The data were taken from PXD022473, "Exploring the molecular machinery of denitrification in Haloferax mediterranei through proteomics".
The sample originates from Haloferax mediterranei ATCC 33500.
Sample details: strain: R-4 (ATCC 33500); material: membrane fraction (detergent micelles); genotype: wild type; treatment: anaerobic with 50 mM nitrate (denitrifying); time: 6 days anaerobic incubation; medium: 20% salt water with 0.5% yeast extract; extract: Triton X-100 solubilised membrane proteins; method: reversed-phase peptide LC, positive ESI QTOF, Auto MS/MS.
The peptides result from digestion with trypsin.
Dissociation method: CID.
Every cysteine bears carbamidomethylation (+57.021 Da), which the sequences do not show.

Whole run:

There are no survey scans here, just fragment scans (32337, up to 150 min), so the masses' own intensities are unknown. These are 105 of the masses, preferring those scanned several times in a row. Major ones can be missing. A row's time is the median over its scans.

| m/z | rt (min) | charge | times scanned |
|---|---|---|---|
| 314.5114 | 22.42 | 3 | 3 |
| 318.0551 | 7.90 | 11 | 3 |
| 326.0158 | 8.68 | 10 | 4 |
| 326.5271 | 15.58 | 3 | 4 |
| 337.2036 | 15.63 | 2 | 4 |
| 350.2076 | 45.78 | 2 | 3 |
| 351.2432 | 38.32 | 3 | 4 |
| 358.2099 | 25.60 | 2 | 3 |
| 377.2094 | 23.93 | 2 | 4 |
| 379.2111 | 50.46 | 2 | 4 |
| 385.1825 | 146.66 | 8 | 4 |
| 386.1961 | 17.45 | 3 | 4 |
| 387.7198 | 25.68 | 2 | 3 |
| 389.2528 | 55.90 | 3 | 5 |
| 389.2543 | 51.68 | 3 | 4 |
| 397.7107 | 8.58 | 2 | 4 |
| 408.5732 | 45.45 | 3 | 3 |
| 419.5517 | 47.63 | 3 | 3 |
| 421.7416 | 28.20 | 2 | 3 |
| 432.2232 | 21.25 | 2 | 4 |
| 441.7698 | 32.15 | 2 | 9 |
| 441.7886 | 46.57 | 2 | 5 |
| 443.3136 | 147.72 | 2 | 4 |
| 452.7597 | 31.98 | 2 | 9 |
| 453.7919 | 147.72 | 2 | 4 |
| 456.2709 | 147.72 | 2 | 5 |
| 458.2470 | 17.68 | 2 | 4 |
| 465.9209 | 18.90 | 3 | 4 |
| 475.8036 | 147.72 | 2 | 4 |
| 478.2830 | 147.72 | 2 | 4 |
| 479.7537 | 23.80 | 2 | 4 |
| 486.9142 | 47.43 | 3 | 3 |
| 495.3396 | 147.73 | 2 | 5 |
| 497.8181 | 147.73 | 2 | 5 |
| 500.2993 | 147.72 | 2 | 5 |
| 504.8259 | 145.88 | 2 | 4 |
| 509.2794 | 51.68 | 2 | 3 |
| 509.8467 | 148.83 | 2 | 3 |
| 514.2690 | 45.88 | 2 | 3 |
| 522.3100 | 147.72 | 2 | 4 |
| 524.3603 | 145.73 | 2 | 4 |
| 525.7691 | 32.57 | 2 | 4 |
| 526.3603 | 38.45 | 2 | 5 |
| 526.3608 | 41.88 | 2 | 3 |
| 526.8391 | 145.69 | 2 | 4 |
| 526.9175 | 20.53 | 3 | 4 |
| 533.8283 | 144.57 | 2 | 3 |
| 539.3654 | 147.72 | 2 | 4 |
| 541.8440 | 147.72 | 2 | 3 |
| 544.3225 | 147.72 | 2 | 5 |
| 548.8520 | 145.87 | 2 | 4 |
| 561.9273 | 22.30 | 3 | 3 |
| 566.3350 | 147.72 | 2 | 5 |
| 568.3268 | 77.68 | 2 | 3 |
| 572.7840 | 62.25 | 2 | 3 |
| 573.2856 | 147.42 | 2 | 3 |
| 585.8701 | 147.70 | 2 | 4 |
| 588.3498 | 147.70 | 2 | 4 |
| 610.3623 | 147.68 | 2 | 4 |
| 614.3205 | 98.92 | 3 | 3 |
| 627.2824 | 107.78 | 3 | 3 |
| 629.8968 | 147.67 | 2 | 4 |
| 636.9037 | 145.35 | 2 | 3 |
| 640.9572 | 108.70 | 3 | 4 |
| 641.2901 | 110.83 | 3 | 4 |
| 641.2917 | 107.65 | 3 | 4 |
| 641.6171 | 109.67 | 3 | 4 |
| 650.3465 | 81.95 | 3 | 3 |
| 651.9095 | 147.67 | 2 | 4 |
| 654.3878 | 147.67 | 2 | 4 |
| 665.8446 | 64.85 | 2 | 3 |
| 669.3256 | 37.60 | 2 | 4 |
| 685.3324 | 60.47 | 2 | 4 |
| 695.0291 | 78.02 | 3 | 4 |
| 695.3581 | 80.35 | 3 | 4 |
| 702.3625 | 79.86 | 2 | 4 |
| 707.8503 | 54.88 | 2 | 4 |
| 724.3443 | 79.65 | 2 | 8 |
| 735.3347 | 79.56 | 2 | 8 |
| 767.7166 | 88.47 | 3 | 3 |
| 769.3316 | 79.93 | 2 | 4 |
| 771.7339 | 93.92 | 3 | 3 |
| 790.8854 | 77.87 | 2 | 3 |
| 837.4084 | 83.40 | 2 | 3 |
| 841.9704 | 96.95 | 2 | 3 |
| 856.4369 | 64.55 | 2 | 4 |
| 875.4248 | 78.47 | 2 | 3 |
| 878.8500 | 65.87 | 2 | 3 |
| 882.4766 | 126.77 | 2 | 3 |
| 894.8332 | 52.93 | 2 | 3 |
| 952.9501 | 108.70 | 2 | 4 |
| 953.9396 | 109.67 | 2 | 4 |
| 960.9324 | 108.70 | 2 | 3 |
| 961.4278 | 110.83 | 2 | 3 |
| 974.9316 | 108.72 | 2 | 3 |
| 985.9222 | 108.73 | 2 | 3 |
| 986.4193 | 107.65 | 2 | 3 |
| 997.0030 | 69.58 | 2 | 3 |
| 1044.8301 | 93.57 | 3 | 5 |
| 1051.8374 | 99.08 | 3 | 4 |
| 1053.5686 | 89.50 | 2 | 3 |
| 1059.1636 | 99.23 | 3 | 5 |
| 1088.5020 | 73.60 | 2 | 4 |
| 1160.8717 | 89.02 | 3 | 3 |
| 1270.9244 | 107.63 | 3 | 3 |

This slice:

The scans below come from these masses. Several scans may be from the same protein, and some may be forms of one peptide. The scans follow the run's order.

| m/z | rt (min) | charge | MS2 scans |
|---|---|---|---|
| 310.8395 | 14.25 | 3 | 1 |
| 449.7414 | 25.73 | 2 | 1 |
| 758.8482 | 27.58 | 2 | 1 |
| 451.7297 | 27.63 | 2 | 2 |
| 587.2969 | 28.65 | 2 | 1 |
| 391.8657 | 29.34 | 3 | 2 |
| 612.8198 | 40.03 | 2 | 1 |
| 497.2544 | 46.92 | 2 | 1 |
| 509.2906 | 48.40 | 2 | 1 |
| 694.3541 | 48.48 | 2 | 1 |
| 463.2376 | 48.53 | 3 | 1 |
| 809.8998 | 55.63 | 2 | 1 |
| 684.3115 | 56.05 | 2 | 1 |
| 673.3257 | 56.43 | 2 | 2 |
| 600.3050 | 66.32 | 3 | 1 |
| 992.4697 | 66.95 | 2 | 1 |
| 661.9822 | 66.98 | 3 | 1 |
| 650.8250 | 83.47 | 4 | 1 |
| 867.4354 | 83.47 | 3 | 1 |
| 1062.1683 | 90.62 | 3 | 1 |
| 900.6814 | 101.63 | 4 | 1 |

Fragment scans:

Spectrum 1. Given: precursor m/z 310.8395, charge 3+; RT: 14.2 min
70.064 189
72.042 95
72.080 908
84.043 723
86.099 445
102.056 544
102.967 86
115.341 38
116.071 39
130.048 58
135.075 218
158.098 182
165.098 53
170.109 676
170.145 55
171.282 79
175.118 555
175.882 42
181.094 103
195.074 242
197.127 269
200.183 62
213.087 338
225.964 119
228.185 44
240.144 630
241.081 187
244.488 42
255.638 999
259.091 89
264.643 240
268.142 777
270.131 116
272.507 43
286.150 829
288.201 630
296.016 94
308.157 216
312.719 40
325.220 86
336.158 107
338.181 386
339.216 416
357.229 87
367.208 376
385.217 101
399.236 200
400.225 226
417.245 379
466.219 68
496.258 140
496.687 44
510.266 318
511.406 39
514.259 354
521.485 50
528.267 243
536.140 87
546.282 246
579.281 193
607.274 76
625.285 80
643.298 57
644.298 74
Fragment ions: 175.118 is y1 +R, 288.201 is y2 +I, 417.245 is y3 +E, 546.282 is y4 +E, 286.150 is b2 +ER, 385.217 is b3 +V, 514.259 is b4 +E, 643.298 is b5 +E, 399.236 is y3-18, 528.267 is y4-18, 264.643 is y4-18^2, 268.142 is b2-18, 367.208 is b3-18, 625.285 is b5-18, 102.056 is a1, 241.081 is internal EE-18, 259.091 is internal EE, 72.080 is imm(V), 84.043 is imm(E-18)
Best candidate: ERVEEIR
Confidence: confident
Protein: Glycine-rich protein (HFX_1182, I3R3T5)

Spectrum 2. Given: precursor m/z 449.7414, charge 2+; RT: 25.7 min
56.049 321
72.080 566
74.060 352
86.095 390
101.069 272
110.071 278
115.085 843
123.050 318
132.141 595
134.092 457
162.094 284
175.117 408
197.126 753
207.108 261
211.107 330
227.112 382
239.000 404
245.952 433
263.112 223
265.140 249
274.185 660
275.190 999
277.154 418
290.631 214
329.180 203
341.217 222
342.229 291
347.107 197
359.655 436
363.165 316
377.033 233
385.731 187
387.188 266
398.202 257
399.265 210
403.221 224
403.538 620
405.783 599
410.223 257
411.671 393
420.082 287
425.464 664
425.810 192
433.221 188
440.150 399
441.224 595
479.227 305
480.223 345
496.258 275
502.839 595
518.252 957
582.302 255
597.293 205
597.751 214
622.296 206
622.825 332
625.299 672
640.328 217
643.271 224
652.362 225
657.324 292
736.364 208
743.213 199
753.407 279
Fragment ions: 175.117 is y1 +R, 274.185 is y2 +V, 403.221 is y3 +E, 518.252 is y4 +D, 496.258 is b4, 625.299 is b5 +E, 657.324 is y5-17, 207.108 is b2-18, 479.227 is b4-17, 197.126 is a2, 597.293 is a5, 441.224 is precursor-17^2, 72.080 is imm(V), 86.095 is imm(L/I), 101.069 is imm(Q)
Best candidate: (-17.03)-QLRDEVR
Confidence: possible
Protein: Glycine-rich protein (HFX_1182, I3R3T5), if the peptide is right

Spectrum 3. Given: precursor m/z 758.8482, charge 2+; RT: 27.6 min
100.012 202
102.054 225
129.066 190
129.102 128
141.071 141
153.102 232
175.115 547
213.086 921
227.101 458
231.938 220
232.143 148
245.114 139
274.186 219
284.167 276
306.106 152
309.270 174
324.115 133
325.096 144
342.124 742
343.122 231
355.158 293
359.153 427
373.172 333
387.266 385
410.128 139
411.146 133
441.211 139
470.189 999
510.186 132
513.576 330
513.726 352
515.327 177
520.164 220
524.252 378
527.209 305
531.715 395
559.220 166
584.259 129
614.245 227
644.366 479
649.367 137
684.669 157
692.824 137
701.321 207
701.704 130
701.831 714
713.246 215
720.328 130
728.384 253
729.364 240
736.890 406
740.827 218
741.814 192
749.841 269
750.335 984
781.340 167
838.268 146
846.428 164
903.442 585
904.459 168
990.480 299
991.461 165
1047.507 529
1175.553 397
Fragment ions: 175.115 is y1 +R, 274.186 is y2 +V, 387.266 is y3 +L, 515.327 is y4 +Q, 644.366 is y5 +E, 846.428 is y7 +SD, 903.442 is y8 +G, 990.480 is y9 +S, 1047.507 is y10 +G, 524.252 is y10^2, 1175.553 is y11 +Q, 701.321 is y13^2 +PE, 213.086 is b2 +DP, 342.124 is b3 +E, 470.189 is b4 +Q, 527.209 is b5 +G, 614.245 is b6 +S, 692.824 is y13-17^2, 324.115 is b3-18, 510.186 is b5-17, 749.841 is precursor-18^2, 750.335 is precursor-17^2, 227.101 is internal PE, 355.158 is internal PEQ, 102.054 is imm(E)
Best candidate: DPEQGSGSDEQLVR
Confidence: confident
Protein: Glycine-rich protein (HFX_1182, I3R3T5)

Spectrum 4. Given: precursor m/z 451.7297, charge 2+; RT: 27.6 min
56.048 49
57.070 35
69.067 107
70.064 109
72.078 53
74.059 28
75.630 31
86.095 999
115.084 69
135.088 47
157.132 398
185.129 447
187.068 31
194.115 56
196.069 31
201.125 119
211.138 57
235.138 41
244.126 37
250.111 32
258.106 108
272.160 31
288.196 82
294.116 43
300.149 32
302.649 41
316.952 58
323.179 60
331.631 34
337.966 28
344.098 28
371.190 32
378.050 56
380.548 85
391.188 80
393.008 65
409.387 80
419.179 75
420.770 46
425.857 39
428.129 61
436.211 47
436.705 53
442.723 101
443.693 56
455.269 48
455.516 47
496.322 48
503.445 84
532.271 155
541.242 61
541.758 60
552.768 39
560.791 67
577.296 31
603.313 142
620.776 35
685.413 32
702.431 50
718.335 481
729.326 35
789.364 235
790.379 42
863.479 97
Fragment ions: 532.271 is y4, 603.313 is y5 +A, 718.335 is y6 +D, 789.364 is y7 +A, 185.129 is b2 +IA, 371.190 is b4 +DA, 157.132 is a2, 272.160 is a3, 442.723 is precursor-18^2, 258.106 is internal ADA, 86.095 is imm(L/I)
Best candidate: IADALEDR
Confidence: probable
Protein: Glycine-rich protein (HFX_1182, I3R3T5)

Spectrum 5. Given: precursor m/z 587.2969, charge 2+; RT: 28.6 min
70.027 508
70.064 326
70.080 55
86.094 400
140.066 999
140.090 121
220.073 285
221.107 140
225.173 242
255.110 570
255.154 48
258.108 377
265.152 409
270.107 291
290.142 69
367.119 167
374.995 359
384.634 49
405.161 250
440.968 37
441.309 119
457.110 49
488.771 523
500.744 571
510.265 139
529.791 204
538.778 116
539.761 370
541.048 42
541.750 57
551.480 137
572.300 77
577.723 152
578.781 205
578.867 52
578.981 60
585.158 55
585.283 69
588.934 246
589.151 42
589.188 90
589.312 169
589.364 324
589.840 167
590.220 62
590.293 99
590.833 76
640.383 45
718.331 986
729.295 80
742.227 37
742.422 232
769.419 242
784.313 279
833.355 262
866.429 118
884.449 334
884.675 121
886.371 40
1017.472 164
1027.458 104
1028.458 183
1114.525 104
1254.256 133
Fragment ions: 290.142 is y2 +RD, 718.331 is y6, 833.355 is y7 +D, 1017.472 is y9 +IA, 640.383 is b6, 769.419 is b7 +E, 884.449 is b8 +D, 886.371 is y8-18, 510.265 is b5-17, 866.429 is b8-18, 578.781 is precursor-17^2, 258.108 is internal ADA, 86.094 is imm(L/I)
Best candidate: RIADALEDRD
Confidence: confident
Protein: Glycine-rich protein (HFX_1182, I3R3T5)

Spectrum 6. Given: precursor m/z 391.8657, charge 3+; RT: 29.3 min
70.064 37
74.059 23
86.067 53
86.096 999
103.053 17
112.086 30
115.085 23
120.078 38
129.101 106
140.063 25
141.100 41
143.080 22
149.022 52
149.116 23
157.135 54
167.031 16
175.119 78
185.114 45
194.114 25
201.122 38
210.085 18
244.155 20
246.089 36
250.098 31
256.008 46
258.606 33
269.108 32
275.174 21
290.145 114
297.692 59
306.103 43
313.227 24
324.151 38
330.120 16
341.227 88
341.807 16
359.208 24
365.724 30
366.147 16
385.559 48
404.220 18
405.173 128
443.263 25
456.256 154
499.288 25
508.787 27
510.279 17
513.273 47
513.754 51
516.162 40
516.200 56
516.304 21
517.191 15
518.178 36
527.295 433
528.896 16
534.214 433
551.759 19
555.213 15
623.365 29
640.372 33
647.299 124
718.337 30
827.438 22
The same neutral mass as scan 5, at another charge. Recurring here: that scan's b6, y2 and y6.
Fragment ions: 290.145 is y2 +RD, 405.173 is y3 +D, 534.214 is y4 +E, 647.299 is y5 +L, 324.151 is y5^2, 718.337 is y6 +A, 341.227 is b3 +RIA, 456.256 is b4 +D, 527.295 is b5 +A, 640.372 is b6 +L, 516.200 is y4-18, 517.191 is y4-17, 258.606 is y4-18^2, 86.096 is imm(L/I), 112.086 is imm(R-17)
Best candidate: RIADALEDRD
Confidence: confident
Protein: Glycine-rich protein (HFX_1182, I3R3T5)

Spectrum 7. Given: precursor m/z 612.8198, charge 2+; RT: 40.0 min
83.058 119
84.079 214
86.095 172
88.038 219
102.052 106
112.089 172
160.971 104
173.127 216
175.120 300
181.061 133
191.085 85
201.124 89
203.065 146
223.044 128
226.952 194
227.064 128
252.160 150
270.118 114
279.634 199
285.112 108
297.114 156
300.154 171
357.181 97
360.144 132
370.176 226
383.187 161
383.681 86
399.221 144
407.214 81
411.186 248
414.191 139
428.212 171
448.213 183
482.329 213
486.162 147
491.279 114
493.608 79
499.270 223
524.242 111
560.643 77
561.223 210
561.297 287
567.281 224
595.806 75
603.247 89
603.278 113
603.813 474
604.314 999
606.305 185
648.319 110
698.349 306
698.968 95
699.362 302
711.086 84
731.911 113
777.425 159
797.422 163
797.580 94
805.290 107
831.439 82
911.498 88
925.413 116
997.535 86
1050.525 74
Fragment ions: 175.120 is y1 +R, 448.213 is y4 +ASD, 561.297 is y5 +L, 698.349 is y6 +H, 797.422 is y7 +V, 399.221 is y7^2, 491.279 is y9^2 +AL, 428.212 is b4, 777.425 is b7 +VHL, 1050.525 is b10 +ASD, 227.064 is b2-17, 297.114 is b3-18, 411.186 is b4-17, 831.439 is b8-17, 603.813 is precursor-18^2, 604.314 is precursor-17^2, 300.154 is internal DAL, 86.095 is imm(L/I), 88.038 is imm(D)
Best candidate: QDALVHLASDR
Confidence: confident
Protein: Tat pathway signal protein (HFX_1249, I3R402)

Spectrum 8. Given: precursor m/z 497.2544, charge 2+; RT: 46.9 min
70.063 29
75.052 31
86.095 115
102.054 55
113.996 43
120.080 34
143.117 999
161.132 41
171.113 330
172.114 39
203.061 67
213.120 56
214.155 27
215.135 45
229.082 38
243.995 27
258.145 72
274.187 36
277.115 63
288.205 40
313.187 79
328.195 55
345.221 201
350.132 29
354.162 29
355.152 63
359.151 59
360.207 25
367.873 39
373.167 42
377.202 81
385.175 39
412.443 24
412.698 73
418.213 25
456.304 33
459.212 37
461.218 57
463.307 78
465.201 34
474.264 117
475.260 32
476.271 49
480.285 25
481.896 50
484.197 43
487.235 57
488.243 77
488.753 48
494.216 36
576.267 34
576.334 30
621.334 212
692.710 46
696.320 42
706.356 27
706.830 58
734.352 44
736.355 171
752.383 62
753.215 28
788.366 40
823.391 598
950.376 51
Fragment ions: 274.187 is y2 +VR, 345.221 is y3 +A, 474.264 is y4 +E, 621.334 is y5 +F, 736.355 is y6 +D, 823.391 is y7 +S, 171.113 is b2 +GI, 258.145 is b3 +S, 373.167 is b4 +D, 328.195 is y3-17, 143.117 is a2, 488.243 is precursor-18^2, 277.115 is internal FE, 350.132 is internal SDF, 86.095 is imm(L/I), 102.054 is imm(E), 120.080 is imm(F), 172.114 is b2 iso1
Best candidate: GISDFEAVR
Confidence: confident
Protein: Tat pathway signal protein (HFX_1249, I3R402)

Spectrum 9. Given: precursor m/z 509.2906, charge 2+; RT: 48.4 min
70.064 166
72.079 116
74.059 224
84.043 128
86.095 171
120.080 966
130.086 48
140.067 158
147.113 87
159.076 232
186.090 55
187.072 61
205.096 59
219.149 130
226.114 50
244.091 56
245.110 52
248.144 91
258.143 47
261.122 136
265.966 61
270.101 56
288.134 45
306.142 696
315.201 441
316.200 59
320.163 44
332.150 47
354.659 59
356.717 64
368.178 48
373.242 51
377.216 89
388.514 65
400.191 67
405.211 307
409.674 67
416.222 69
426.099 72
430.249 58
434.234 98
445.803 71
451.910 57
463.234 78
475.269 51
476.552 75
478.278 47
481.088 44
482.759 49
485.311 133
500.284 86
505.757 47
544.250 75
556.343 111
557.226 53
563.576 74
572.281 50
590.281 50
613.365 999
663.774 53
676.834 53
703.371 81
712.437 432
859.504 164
Fragment ions: 147.113 is y1 +K, 315.201 is y3 +PA, 485.311 is y5 +GL, 556.343 is y6 +A, 613.365 is y7 +G, 712.437 is y8 +V, 356.717 is y8^2, 859.504 is y9 +F, 430.249 is y9^2, 159.076 is b2 +TG, 306.142 is b3 +F, 405.211 is b4 +V, 703.371 is b8, 130.086 is y1-17, 288.134 is b3-18, 572.281 is b7-18, 74.059 is a1, 377.216 is a4, 500.284 is precursor-18^2, 205.096 is internal GF, 70.064 is imm(P), 72.079 is imm(V), 86.095 is imm(L/I), 120.080 is imm(F)
Best candidate: TGFVGAGLPAK
Confidence: confident
Protein: Tat pathway signal protein (HFX_1249, I3R402)

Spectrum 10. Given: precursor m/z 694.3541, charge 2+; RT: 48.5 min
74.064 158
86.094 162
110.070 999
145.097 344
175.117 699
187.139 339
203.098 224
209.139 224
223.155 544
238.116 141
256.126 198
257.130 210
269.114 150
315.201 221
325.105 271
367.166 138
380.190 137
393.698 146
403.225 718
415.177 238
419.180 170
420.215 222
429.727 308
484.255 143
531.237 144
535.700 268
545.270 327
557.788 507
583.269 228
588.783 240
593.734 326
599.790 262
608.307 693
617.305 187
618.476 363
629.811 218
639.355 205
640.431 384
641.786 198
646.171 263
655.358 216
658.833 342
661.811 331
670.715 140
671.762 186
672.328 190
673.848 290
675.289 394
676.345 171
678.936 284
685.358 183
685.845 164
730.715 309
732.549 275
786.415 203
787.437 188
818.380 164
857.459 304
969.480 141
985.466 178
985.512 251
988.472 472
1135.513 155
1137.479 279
Fragment ions: 175.117 is y1 +R, 403.225 is y3 +LD, 639.355 is y5 +HV, 786.415 is y6 +F, 857.459 is y7 +A, 985.512 is y8 +Q, 557.788 is y9^2 +E, 608.307 is y10^2 +T, 658.833 is y11^2 +T, 531.237 is b5, 985.466 is b9, 484.255 is y8-18^2, 599.790 is y10-17^2, 256.126 is b3-18, 145.097 is a2, 685.845 is precursor-17^2, 86.094 is imm(L/I), 110.070 is imm(H)
Best candidate: ATTEQAFHVLDR
Confidence: confident
Protein: Tat pathway signal protein (HFX_1249, I3R402)

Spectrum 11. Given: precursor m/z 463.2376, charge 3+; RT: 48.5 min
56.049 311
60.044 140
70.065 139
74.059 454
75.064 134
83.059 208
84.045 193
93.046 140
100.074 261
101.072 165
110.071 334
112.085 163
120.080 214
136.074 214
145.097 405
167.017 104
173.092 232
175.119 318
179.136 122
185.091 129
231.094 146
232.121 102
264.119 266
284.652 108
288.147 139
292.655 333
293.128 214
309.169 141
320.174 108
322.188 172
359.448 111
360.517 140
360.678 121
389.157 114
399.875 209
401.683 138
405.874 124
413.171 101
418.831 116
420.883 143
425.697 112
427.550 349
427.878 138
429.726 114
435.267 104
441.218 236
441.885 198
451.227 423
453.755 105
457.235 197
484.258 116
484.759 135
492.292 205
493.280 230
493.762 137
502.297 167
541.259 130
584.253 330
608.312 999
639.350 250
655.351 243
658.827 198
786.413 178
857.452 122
The same neutral mass as scan 10, at another charge and at about the same time. Shared peaks include that scan's y1, y5, y6, y7, y10^2 and y11^2.
Fragment ions: 175.119 is y1 +R, 502.297 is y4 +VLD, 639.350 is y5 +H, 320.174 is y5^2, 786.413 is y6 +F, 857.452 is y7 +A, 608.312 is y10^2 +TEQ, 405.874 is y10^3, 658.827 is y11^2 +T, 173.092 is b2 +AT, 484.258 is y8-18^2, 484.759 is y8-17^2, 584.253 is b6-18, 541.259 is b10-17^2, 145.097 is a2, 457.235 is precursor-18^3, 74.059 is imm(T), 84.045 is imm(E-18), 101.072 is imm(Q), 110.071 is imm(H), 112.085 is imm(R-17), 120.080 is imm(F)
Best candidate: ATTEQAFHVLDR
Confidence: confident
Protein: Tat pathway signal protein (HFX_1249, I3R402)

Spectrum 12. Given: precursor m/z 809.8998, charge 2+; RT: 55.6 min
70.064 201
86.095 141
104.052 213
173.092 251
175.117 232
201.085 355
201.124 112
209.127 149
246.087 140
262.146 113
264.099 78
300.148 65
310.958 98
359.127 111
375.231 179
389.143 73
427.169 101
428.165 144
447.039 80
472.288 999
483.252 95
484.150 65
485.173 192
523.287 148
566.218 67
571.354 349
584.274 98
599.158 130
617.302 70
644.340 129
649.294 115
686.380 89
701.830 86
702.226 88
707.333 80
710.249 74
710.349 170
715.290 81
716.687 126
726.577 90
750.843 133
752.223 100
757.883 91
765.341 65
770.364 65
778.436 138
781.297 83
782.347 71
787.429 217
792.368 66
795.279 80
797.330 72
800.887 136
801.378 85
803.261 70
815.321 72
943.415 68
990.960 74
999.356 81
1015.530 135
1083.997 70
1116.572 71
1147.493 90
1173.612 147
Fragment ions: 175.117 is y1 +R, 375.231 is y3 +TV, 472.288 is y4 +P, 571.354 is y5 +V, 686.380 is y6 +D, 787.429 is y7 +T, 1015.530 is y9 +DL, 1116.572 is y10 +T, 1173.612 is y11 +G, 644.340 is y12^2 +N, 201.085 is b2 +EA, 1147.493 is b11, 428.165 is b4-18, 485.173 is b5-18, 702.226 is b7-17, 815.321 is b8-17, 173.092 is a2, 800.887 is precursor-18^2, 801.378 is precursor-17^2, 201.124 is internal TV, 70.064 is imm(P), 86.095 is imm(L/I), 104.052 is imm(M)
Best candidate: EAMNGTDLTDVPTVR
Confidence: probable
Protein: Tat pathway signal protein (HFX_1249, I3R402)

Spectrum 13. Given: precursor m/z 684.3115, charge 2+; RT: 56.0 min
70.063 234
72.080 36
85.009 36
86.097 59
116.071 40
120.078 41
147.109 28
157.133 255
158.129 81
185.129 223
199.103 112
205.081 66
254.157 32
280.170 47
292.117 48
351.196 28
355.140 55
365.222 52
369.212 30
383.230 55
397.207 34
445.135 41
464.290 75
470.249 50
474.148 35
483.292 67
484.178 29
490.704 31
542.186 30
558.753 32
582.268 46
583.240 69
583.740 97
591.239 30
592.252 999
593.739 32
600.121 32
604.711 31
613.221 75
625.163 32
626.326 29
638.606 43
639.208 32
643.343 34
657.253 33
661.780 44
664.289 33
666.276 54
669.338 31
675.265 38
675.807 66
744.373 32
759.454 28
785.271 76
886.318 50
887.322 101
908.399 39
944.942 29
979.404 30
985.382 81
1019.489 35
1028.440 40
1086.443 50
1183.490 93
Fragment ions: no ion series assigned
Best candidate: unknown

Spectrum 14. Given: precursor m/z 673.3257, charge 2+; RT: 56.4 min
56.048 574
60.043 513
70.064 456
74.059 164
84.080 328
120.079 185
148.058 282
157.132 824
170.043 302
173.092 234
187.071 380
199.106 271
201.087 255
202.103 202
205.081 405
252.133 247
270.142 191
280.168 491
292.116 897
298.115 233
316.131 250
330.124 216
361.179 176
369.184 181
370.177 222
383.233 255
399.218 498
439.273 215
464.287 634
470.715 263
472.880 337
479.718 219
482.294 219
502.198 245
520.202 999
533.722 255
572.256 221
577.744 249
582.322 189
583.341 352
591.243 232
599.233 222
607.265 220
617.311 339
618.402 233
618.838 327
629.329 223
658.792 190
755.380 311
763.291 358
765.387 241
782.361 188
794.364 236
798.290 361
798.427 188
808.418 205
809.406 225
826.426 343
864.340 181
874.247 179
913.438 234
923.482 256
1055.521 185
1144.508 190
Fragment ions: 148.058 is y1 +E, 205.081 is y2 +G, 292.116 is y3 +S, 520.202 is y5 +PM, 591.243 is y6 +A, 763.291 is y8 +GD, 864.340 is y9 +T, 383.233 is b4, 482.294 is b5 +V, 583.341 is b6 +T, 755.380 is b8 +GD, 826.426 is b9 +A, 923.482 is b10 +P, 187.071 is y2-18, 502.198 is y5-18, 464.287 is b5-18, 808.418 is b9-18, 157.132 is a2, 798.427 is a9, 199.106 is internal PT, 316.131 is internal PMS, 60.043 is imm(S), 70.064 is imm(P), 74.059 is imm(T)
Best candidate: ALPTVTGDAPMSGE
Confidence: probable
Protein: Tat pathway signal protein (HFX_1249, I3R402)

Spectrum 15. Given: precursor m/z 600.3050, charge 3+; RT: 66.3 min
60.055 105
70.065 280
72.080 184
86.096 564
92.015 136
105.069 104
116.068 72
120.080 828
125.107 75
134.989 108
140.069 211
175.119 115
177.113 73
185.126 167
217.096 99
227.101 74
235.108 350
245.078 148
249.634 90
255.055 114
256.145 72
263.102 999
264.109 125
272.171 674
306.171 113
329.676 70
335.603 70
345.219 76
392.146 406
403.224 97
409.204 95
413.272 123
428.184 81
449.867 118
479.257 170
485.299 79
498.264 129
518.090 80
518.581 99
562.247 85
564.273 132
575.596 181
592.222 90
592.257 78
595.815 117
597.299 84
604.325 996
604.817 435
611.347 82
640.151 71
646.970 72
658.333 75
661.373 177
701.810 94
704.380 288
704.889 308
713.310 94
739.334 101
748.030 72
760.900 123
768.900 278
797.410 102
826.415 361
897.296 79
Fragment ions: 175.119 is y1 +R, 272.171 is y2 +P, 498.264 is y4 +PE, 249.634 is y4^2, 611.347 is y5 +L, 604.325 is y10^2, 704.380 is y12^2 +SL, 768.900 is y13^2 +E, 826.415 is y14^2 +D, 263.102 is b2 +FD, 392.146 is b3 +E, 592.257 is b5 +SL, 595.815 is y10-17^2, 235.108 is a2, 227.101 is internal PE, 597.299 is internal PERVD, 70.065 is imm(P), 72.080 is imm(V), 86.096 is imm(L/I), 120.080 is imm(F)
Best candidate: FDESLPERVDLPEPR
Confidence: confident
Protein: Tat pathway signal protein (HFX_1249, I3R402)

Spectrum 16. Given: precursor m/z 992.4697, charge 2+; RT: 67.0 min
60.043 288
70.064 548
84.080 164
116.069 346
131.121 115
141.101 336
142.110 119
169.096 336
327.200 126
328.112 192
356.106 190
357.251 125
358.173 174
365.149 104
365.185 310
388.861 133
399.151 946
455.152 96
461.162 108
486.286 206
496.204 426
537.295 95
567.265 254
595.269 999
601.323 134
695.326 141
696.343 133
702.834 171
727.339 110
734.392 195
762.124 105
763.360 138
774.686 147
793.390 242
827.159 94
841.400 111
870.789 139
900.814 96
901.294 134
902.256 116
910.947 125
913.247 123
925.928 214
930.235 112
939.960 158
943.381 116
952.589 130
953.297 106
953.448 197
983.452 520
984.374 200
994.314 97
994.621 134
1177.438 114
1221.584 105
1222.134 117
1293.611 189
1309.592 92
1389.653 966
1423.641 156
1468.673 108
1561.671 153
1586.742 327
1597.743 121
Fragment ions: 601.323 is y5, 1221.584 is y11, 1389.653 is y13 +PA, 695.326 is y13^2, 793.390 is y15^2 +PV, 169.096 is b2 +AP, 399.151 is b4 +DD, 496.204 is b5 +P, 595.269 is b6 +V, 763.360 is b8 +PA, 1597.743 is b16, 141.101 is a2, 983.452 is precursor-18^2, 328.112 is internal PDD, 70.064 is imm(P)
Best candidate: APDDPVPAGTAEFDTLPDR
Confidence: probable
Protein: Tat pathway signal protein (HFX_1249, I3R402)

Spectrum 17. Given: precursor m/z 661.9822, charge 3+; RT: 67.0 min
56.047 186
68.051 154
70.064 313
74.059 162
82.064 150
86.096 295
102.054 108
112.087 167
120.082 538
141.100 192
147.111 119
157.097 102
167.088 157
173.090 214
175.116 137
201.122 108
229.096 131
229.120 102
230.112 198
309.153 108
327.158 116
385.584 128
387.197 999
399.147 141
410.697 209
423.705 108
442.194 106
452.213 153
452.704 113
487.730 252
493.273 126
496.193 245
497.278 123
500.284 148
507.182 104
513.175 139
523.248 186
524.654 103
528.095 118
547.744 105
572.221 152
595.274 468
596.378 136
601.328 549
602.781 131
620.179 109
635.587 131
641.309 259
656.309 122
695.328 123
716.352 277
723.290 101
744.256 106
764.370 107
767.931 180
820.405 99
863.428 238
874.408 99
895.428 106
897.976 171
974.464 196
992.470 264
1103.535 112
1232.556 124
The same neutral mass as scan 16, at another charge and at about the same time. Recurring here: scan 16's b4, b6, y5 and y13^2.
Fragment ions: 175.116 is y1 +R, 387.197 is y3 +PD, 500.284 is y4 +L, 601.328 is y5 +T, 716.352 is y6 +D, 863.428 is y7 +F, 695.328 is y13^2, 399.147 is b4, 595.274 is b6 +PV, 992.470 is b11, 423.705 is y7-17^2, 487.730 is y8-18^2, 523.248 is y9-18^2, 602.781 is y11-17^2, 974.464 is b11-18, 141.100 is a2, 656.309 is precursor-17^3, 173.090 is internal TA, 230.112 is internal AGT, 70.064 is imm(P), 74.059 is imm(T), 86.096 is imm(L/I), 102.054 is imm(E), 112.087 is imm(R-17), 120.082 is imm(F)
Best candidate: APDDPVPAGTAEFDTLPDR
Confidence: confident
Protein: Tat pathway signal protein (HFX_1249, I3R402)

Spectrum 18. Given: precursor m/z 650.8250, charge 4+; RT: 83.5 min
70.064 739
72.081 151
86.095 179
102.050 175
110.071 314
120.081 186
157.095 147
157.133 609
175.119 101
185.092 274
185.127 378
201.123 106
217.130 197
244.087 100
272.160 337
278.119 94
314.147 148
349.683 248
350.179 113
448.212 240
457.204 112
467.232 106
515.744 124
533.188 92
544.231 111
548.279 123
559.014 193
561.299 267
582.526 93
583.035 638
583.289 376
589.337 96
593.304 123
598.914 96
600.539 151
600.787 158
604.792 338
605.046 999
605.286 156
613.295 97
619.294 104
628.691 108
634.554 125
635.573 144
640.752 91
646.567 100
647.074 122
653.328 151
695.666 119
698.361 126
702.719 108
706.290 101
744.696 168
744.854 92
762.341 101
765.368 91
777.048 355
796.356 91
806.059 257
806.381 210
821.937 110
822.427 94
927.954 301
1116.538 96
Relative to scan 7, the neutral mass is about 1375.65 Da heavier. Shared peaks include that scan's y1, y4, y5 and y6.
Fragment ions: 175.119 is y1 +R, 448.212 is y4 +ASD, 561.299 is y5 +L, 698.361 is y6 +H, 349.683 is y6^2, 548.279 is y14^3, 927.954 is y16^2 +PD, 695.666 is y18^3 +ET, 1116.538 is y19^2 +F, 744.696 is y19^3, 777.048 is y20^3 +P, 583.035 is y20^4, 806.059 is y21^3 +S, 604.792 is y21^4, 185.127 is b2 +AL, 272.160 is b3 +S, 157.133 is a2, 646.567 is precursor-17^4, 185.092 is internal SP, 201.123 is internal LS, 70.064 is imm(P), 72.081 is imm(V), 86.095 is imm(L/I), 110.071 is imm(H), 120.081 is imm(F), 583.289 is y20^4 iso1
Best candidate: ALSPFETPDFDRQDALVHLASDR
Confidence: probable
Protein: Tat pathway signal protein (HFX_1249, I3R402)

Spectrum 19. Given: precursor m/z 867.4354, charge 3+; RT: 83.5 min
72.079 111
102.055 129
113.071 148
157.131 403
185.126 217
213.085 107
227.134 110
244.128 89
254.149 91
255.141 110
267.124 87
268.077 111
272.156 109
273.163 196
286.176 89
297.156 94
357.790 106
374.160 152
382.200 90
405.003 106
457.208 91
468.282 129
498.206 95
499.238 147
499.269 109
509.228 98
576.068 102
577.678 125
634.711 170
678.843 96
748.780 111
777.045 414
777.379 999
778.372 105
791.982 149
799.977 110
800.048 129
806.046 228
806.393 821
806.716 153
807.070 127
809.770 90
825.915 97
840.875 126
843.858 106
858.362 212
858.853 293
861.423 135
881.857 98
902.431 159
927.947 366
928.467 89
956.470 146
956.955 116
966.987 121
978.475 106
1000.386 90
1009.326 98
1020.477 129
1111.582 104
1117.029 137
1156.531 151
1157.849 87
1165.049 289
The same neutral mass as scan 18, in a different charge state and at about the same time. Shared peaks include scan 18's b2, b3, y16^2 and y21^3.
Fragment ions: 927.947 is y16^2, 978.475 is y17^2 +T, 1165.049 is y20^2 +PFE, 806.046 is y21^3 +S, 185.126 is b2 +AL, 272.156 is b3 +S, 902.431 is b16^2, 1020.477 is b18^2 +VH, 1156.531 is y20-17^2, 254.149 is b3-18, 157.131 is a2, 861.423 is precursor-18^3, 72.079 is imm(V), 102.055 is imm(E)
Best candidate: ALSPFETPDFDRQDALVHLASDR
Confidence: probable
Protein: Tat pathway signal protein (HFX_1249, I3R402)

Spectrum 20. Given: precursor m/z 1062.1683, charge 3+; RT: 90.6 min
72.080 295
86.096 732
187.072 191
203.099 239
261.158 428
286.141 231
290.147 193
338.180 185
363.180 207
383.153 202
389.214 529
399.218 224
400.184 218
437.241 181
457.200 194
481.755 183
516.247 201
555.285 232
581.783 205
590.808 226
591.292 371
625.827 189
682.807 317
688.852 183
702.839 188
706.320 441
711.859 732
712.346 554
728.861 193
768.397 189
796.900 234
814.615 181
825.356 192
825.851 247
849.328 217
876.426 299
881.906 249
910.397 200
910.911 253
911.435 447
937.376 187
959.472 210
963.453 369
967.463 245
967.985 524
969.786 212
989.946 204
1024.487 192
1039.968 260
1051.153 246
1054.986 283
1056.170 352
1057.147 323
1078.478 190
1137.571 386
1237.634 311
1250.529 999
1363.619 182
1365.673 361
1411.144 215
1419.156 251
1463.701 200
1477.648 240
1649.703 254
Fragment ions: 290.147 is y2 +DR, 389.214 is y3 +V, 591.292 is y5 +AM, 706.320 is y6 +D, 876.426 is y8 +GI, 963.453 is y9 +S, 1078.478 is y10 +D, 1250.529 is y12 +GD, 1363.619 is y13 +L, 1477.648 is y14 +N, 1649.703 is y16 +GD, 825.356 is y16^2, 881.906 is y17^2 +I, 910.397 is y18^2 +G, 1419.156 is y28^2, 261.158 is b2 +LF, 967.463 is b9, 1024.487 is b10 +G, 1137.571 is b11 +L, 1365.673 is b13 +VE, 711.859 is b14^2 +G, 768.397 is b15^2 +I, 796.900 is b16^2 +G, 911.435 is b18^2 +DN, 967.985 is b19^2 +L, 702.839 is b14-18^2, 959.472 is b19-17^2, 1056.170 is precursor-18^3, 187.072 is internal EG, 286.141 is internal VEG, 363.180 is internal PGHA, 400.184 is internal IGDN, 72.080 is imm(V), 86.096 is imm(L/I), 825.851 is y16^2 iso1
Best candidate: LFSPGHAEQGLVEGIGDNLGDDSGIDAMVDR
Confidence: confident
Protein: Tat pathway signal protein (HFX_1249, I3R402)

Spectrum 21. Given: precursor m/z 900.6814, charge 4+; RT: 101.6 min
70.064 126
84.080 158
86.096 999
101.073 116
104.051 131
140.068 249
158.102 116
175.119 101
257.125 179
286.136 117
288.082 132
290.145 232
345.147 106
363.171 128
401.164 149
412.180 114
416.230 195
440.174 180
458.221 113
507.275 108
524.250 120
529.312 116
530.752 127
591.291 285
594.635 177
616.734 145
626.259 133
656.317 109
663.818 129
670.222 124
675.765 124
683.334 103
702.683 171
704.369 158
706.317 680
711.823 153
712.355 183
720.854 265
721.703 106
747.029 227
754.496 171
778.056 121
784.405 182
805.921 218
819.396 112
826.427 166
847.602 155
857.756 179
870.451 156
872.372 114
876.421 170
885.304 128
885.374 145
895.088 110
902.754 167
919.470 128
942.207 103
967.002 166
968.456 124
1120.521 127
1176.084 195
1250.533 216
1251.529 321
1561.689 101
Fragment ions: 175.119 is y1 +R, 290.145 is y2 +D, 591.291 is y5 +AMV, 706.317 is y6 +D, 819.396 is y7 +I, 876.421 is y8 +G, 1250.533 is y12, 895.088 is y26^3, 416.230 is b3 +IMK(+43.01), 529.312 is b4 +L, 826.427 is b15^2, 919.470 is b17^2 +EG, 345.147 is y6-17^2, 683.334 is b12-17^2, 967.002 is b18-18^2, 288.082 is internal GDD, 401.164 is internal LGDD, 70.064 is imm(P), 86.096 is imm(L/I), 104.051 is imm(M), 1251.529 is y12 iso1
Best candidate: IMK(+43.01)LFSPGHAEQGLVEGIGDNLGDDSGIDAMVDR
Confidence: unlikely
Runners-up: (+43.01)-IMKLFSPGHAEQGLVEGIGDNLGDDSGIDAMVDR, unlikely
Localization is not certain.
Protein: Tat pathway signal protein (HFX_1249, I3R402), if the peptide is right

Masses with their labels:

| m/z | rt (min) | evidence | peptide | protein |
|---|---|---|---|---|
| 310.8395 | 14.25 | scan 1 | ERVEEIR | Glycine-rich protein (I3R3T5) |
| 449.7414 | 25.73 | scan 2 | (-17.03)-QLRDEVR (uncertain) | Glycine-rich protein (I3R3T5), if the peptide is right |
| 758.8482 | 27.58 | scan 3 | DPEQGSGSDEQLVR | Glycine-rich protein (I3R3T5) |
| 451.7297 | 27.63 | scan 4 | IADALEDR | Glycine-rich protein (I3R3T5) |
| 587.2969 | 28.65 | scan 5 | RIADALEDRD | Glycine-rich protein (I3R3T5) |
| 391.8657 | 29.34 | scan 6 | RIADALEDRD | Glycine-rich protein (I3R3T5) |
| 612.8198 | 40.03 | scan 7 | QDALVHLASDR | Tat pathway signal protein (I3R402) |
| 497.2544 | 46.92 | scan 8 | GISDFEAVR | Tat pathway signal protein (I3R402) |
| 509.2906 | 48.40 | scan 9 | TGFVGAGLPAK | Tat pathway signal protein (I3R402) |
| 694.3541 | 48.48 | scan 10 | ATTEQAFHVLDR | Tat pathway signal protein (I3R402) |
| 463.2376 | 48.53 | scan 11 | ATTEQAFHVLDR | Tat pathway signal protein (I3R402) |
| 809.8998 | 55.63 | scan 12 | EAMNGTDLTDVPTVR | Tat pathway signal protein (I3R402) |
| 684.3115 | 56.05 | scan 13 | unlabelled | - |
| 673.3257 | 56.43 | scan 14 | ALPTVTGDAPMSGE | Tat pathway signal protein (I3R402) |
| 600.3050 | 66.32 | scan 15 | FDESLPERVDLPEPR | Tat pathway signal protein (I3R402) |
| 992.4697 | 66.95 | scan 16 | APDDPVPAGTAEFDTLPDR | Tat pathway signal protein (I3R402) |
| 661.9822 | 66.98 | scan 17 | APDDPVPAGTAEFDTLPDR | Tat pathway signal protein (I3R402) |
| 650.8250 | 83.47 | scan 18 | ALSPFETPDFDRQDALVHLASDR | Tat pathway signal protein (I3R402) |
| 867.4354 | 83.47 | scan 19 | ALSPFETPDFDRQDALVHLASDR | Tat pathway signal protein (I3R402) |
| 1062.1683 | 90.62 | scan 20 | LFSPGHAEQGLVEGIGDNLGDDSGIDAMVDR | Tat pathway signal protein (I3R402) |
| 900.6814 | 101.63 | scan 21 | IMK(+43.01)LFSPGHAEQGLVEGIGDNLGDDSGIDAMVDR (only a guess) | Tat pathway signal protein (I3R402), if the peptide is right |

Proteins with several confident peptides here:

- Scans 1, 3, 4, 5 and 6: 4 peptides of Glycine-rich protein (HFX_1182, I3R3T5). These scans cover residues 28-34, 98-111 and 129-138 of its 138 residues. Scan 2 may belong here too.
- Scans 7, 8, 9, 10, 11, 12, 14, 15, 16, 17, 18, 19 and 20: 10 peptides of Tat pathway signal protein (HFX_1249, I3R402). These scans cover residues 31-49, 90-101, 124-161, 199-209, 285-315, 368-391 and 419-432 of its 432 residues. Scan 21 may belong here too.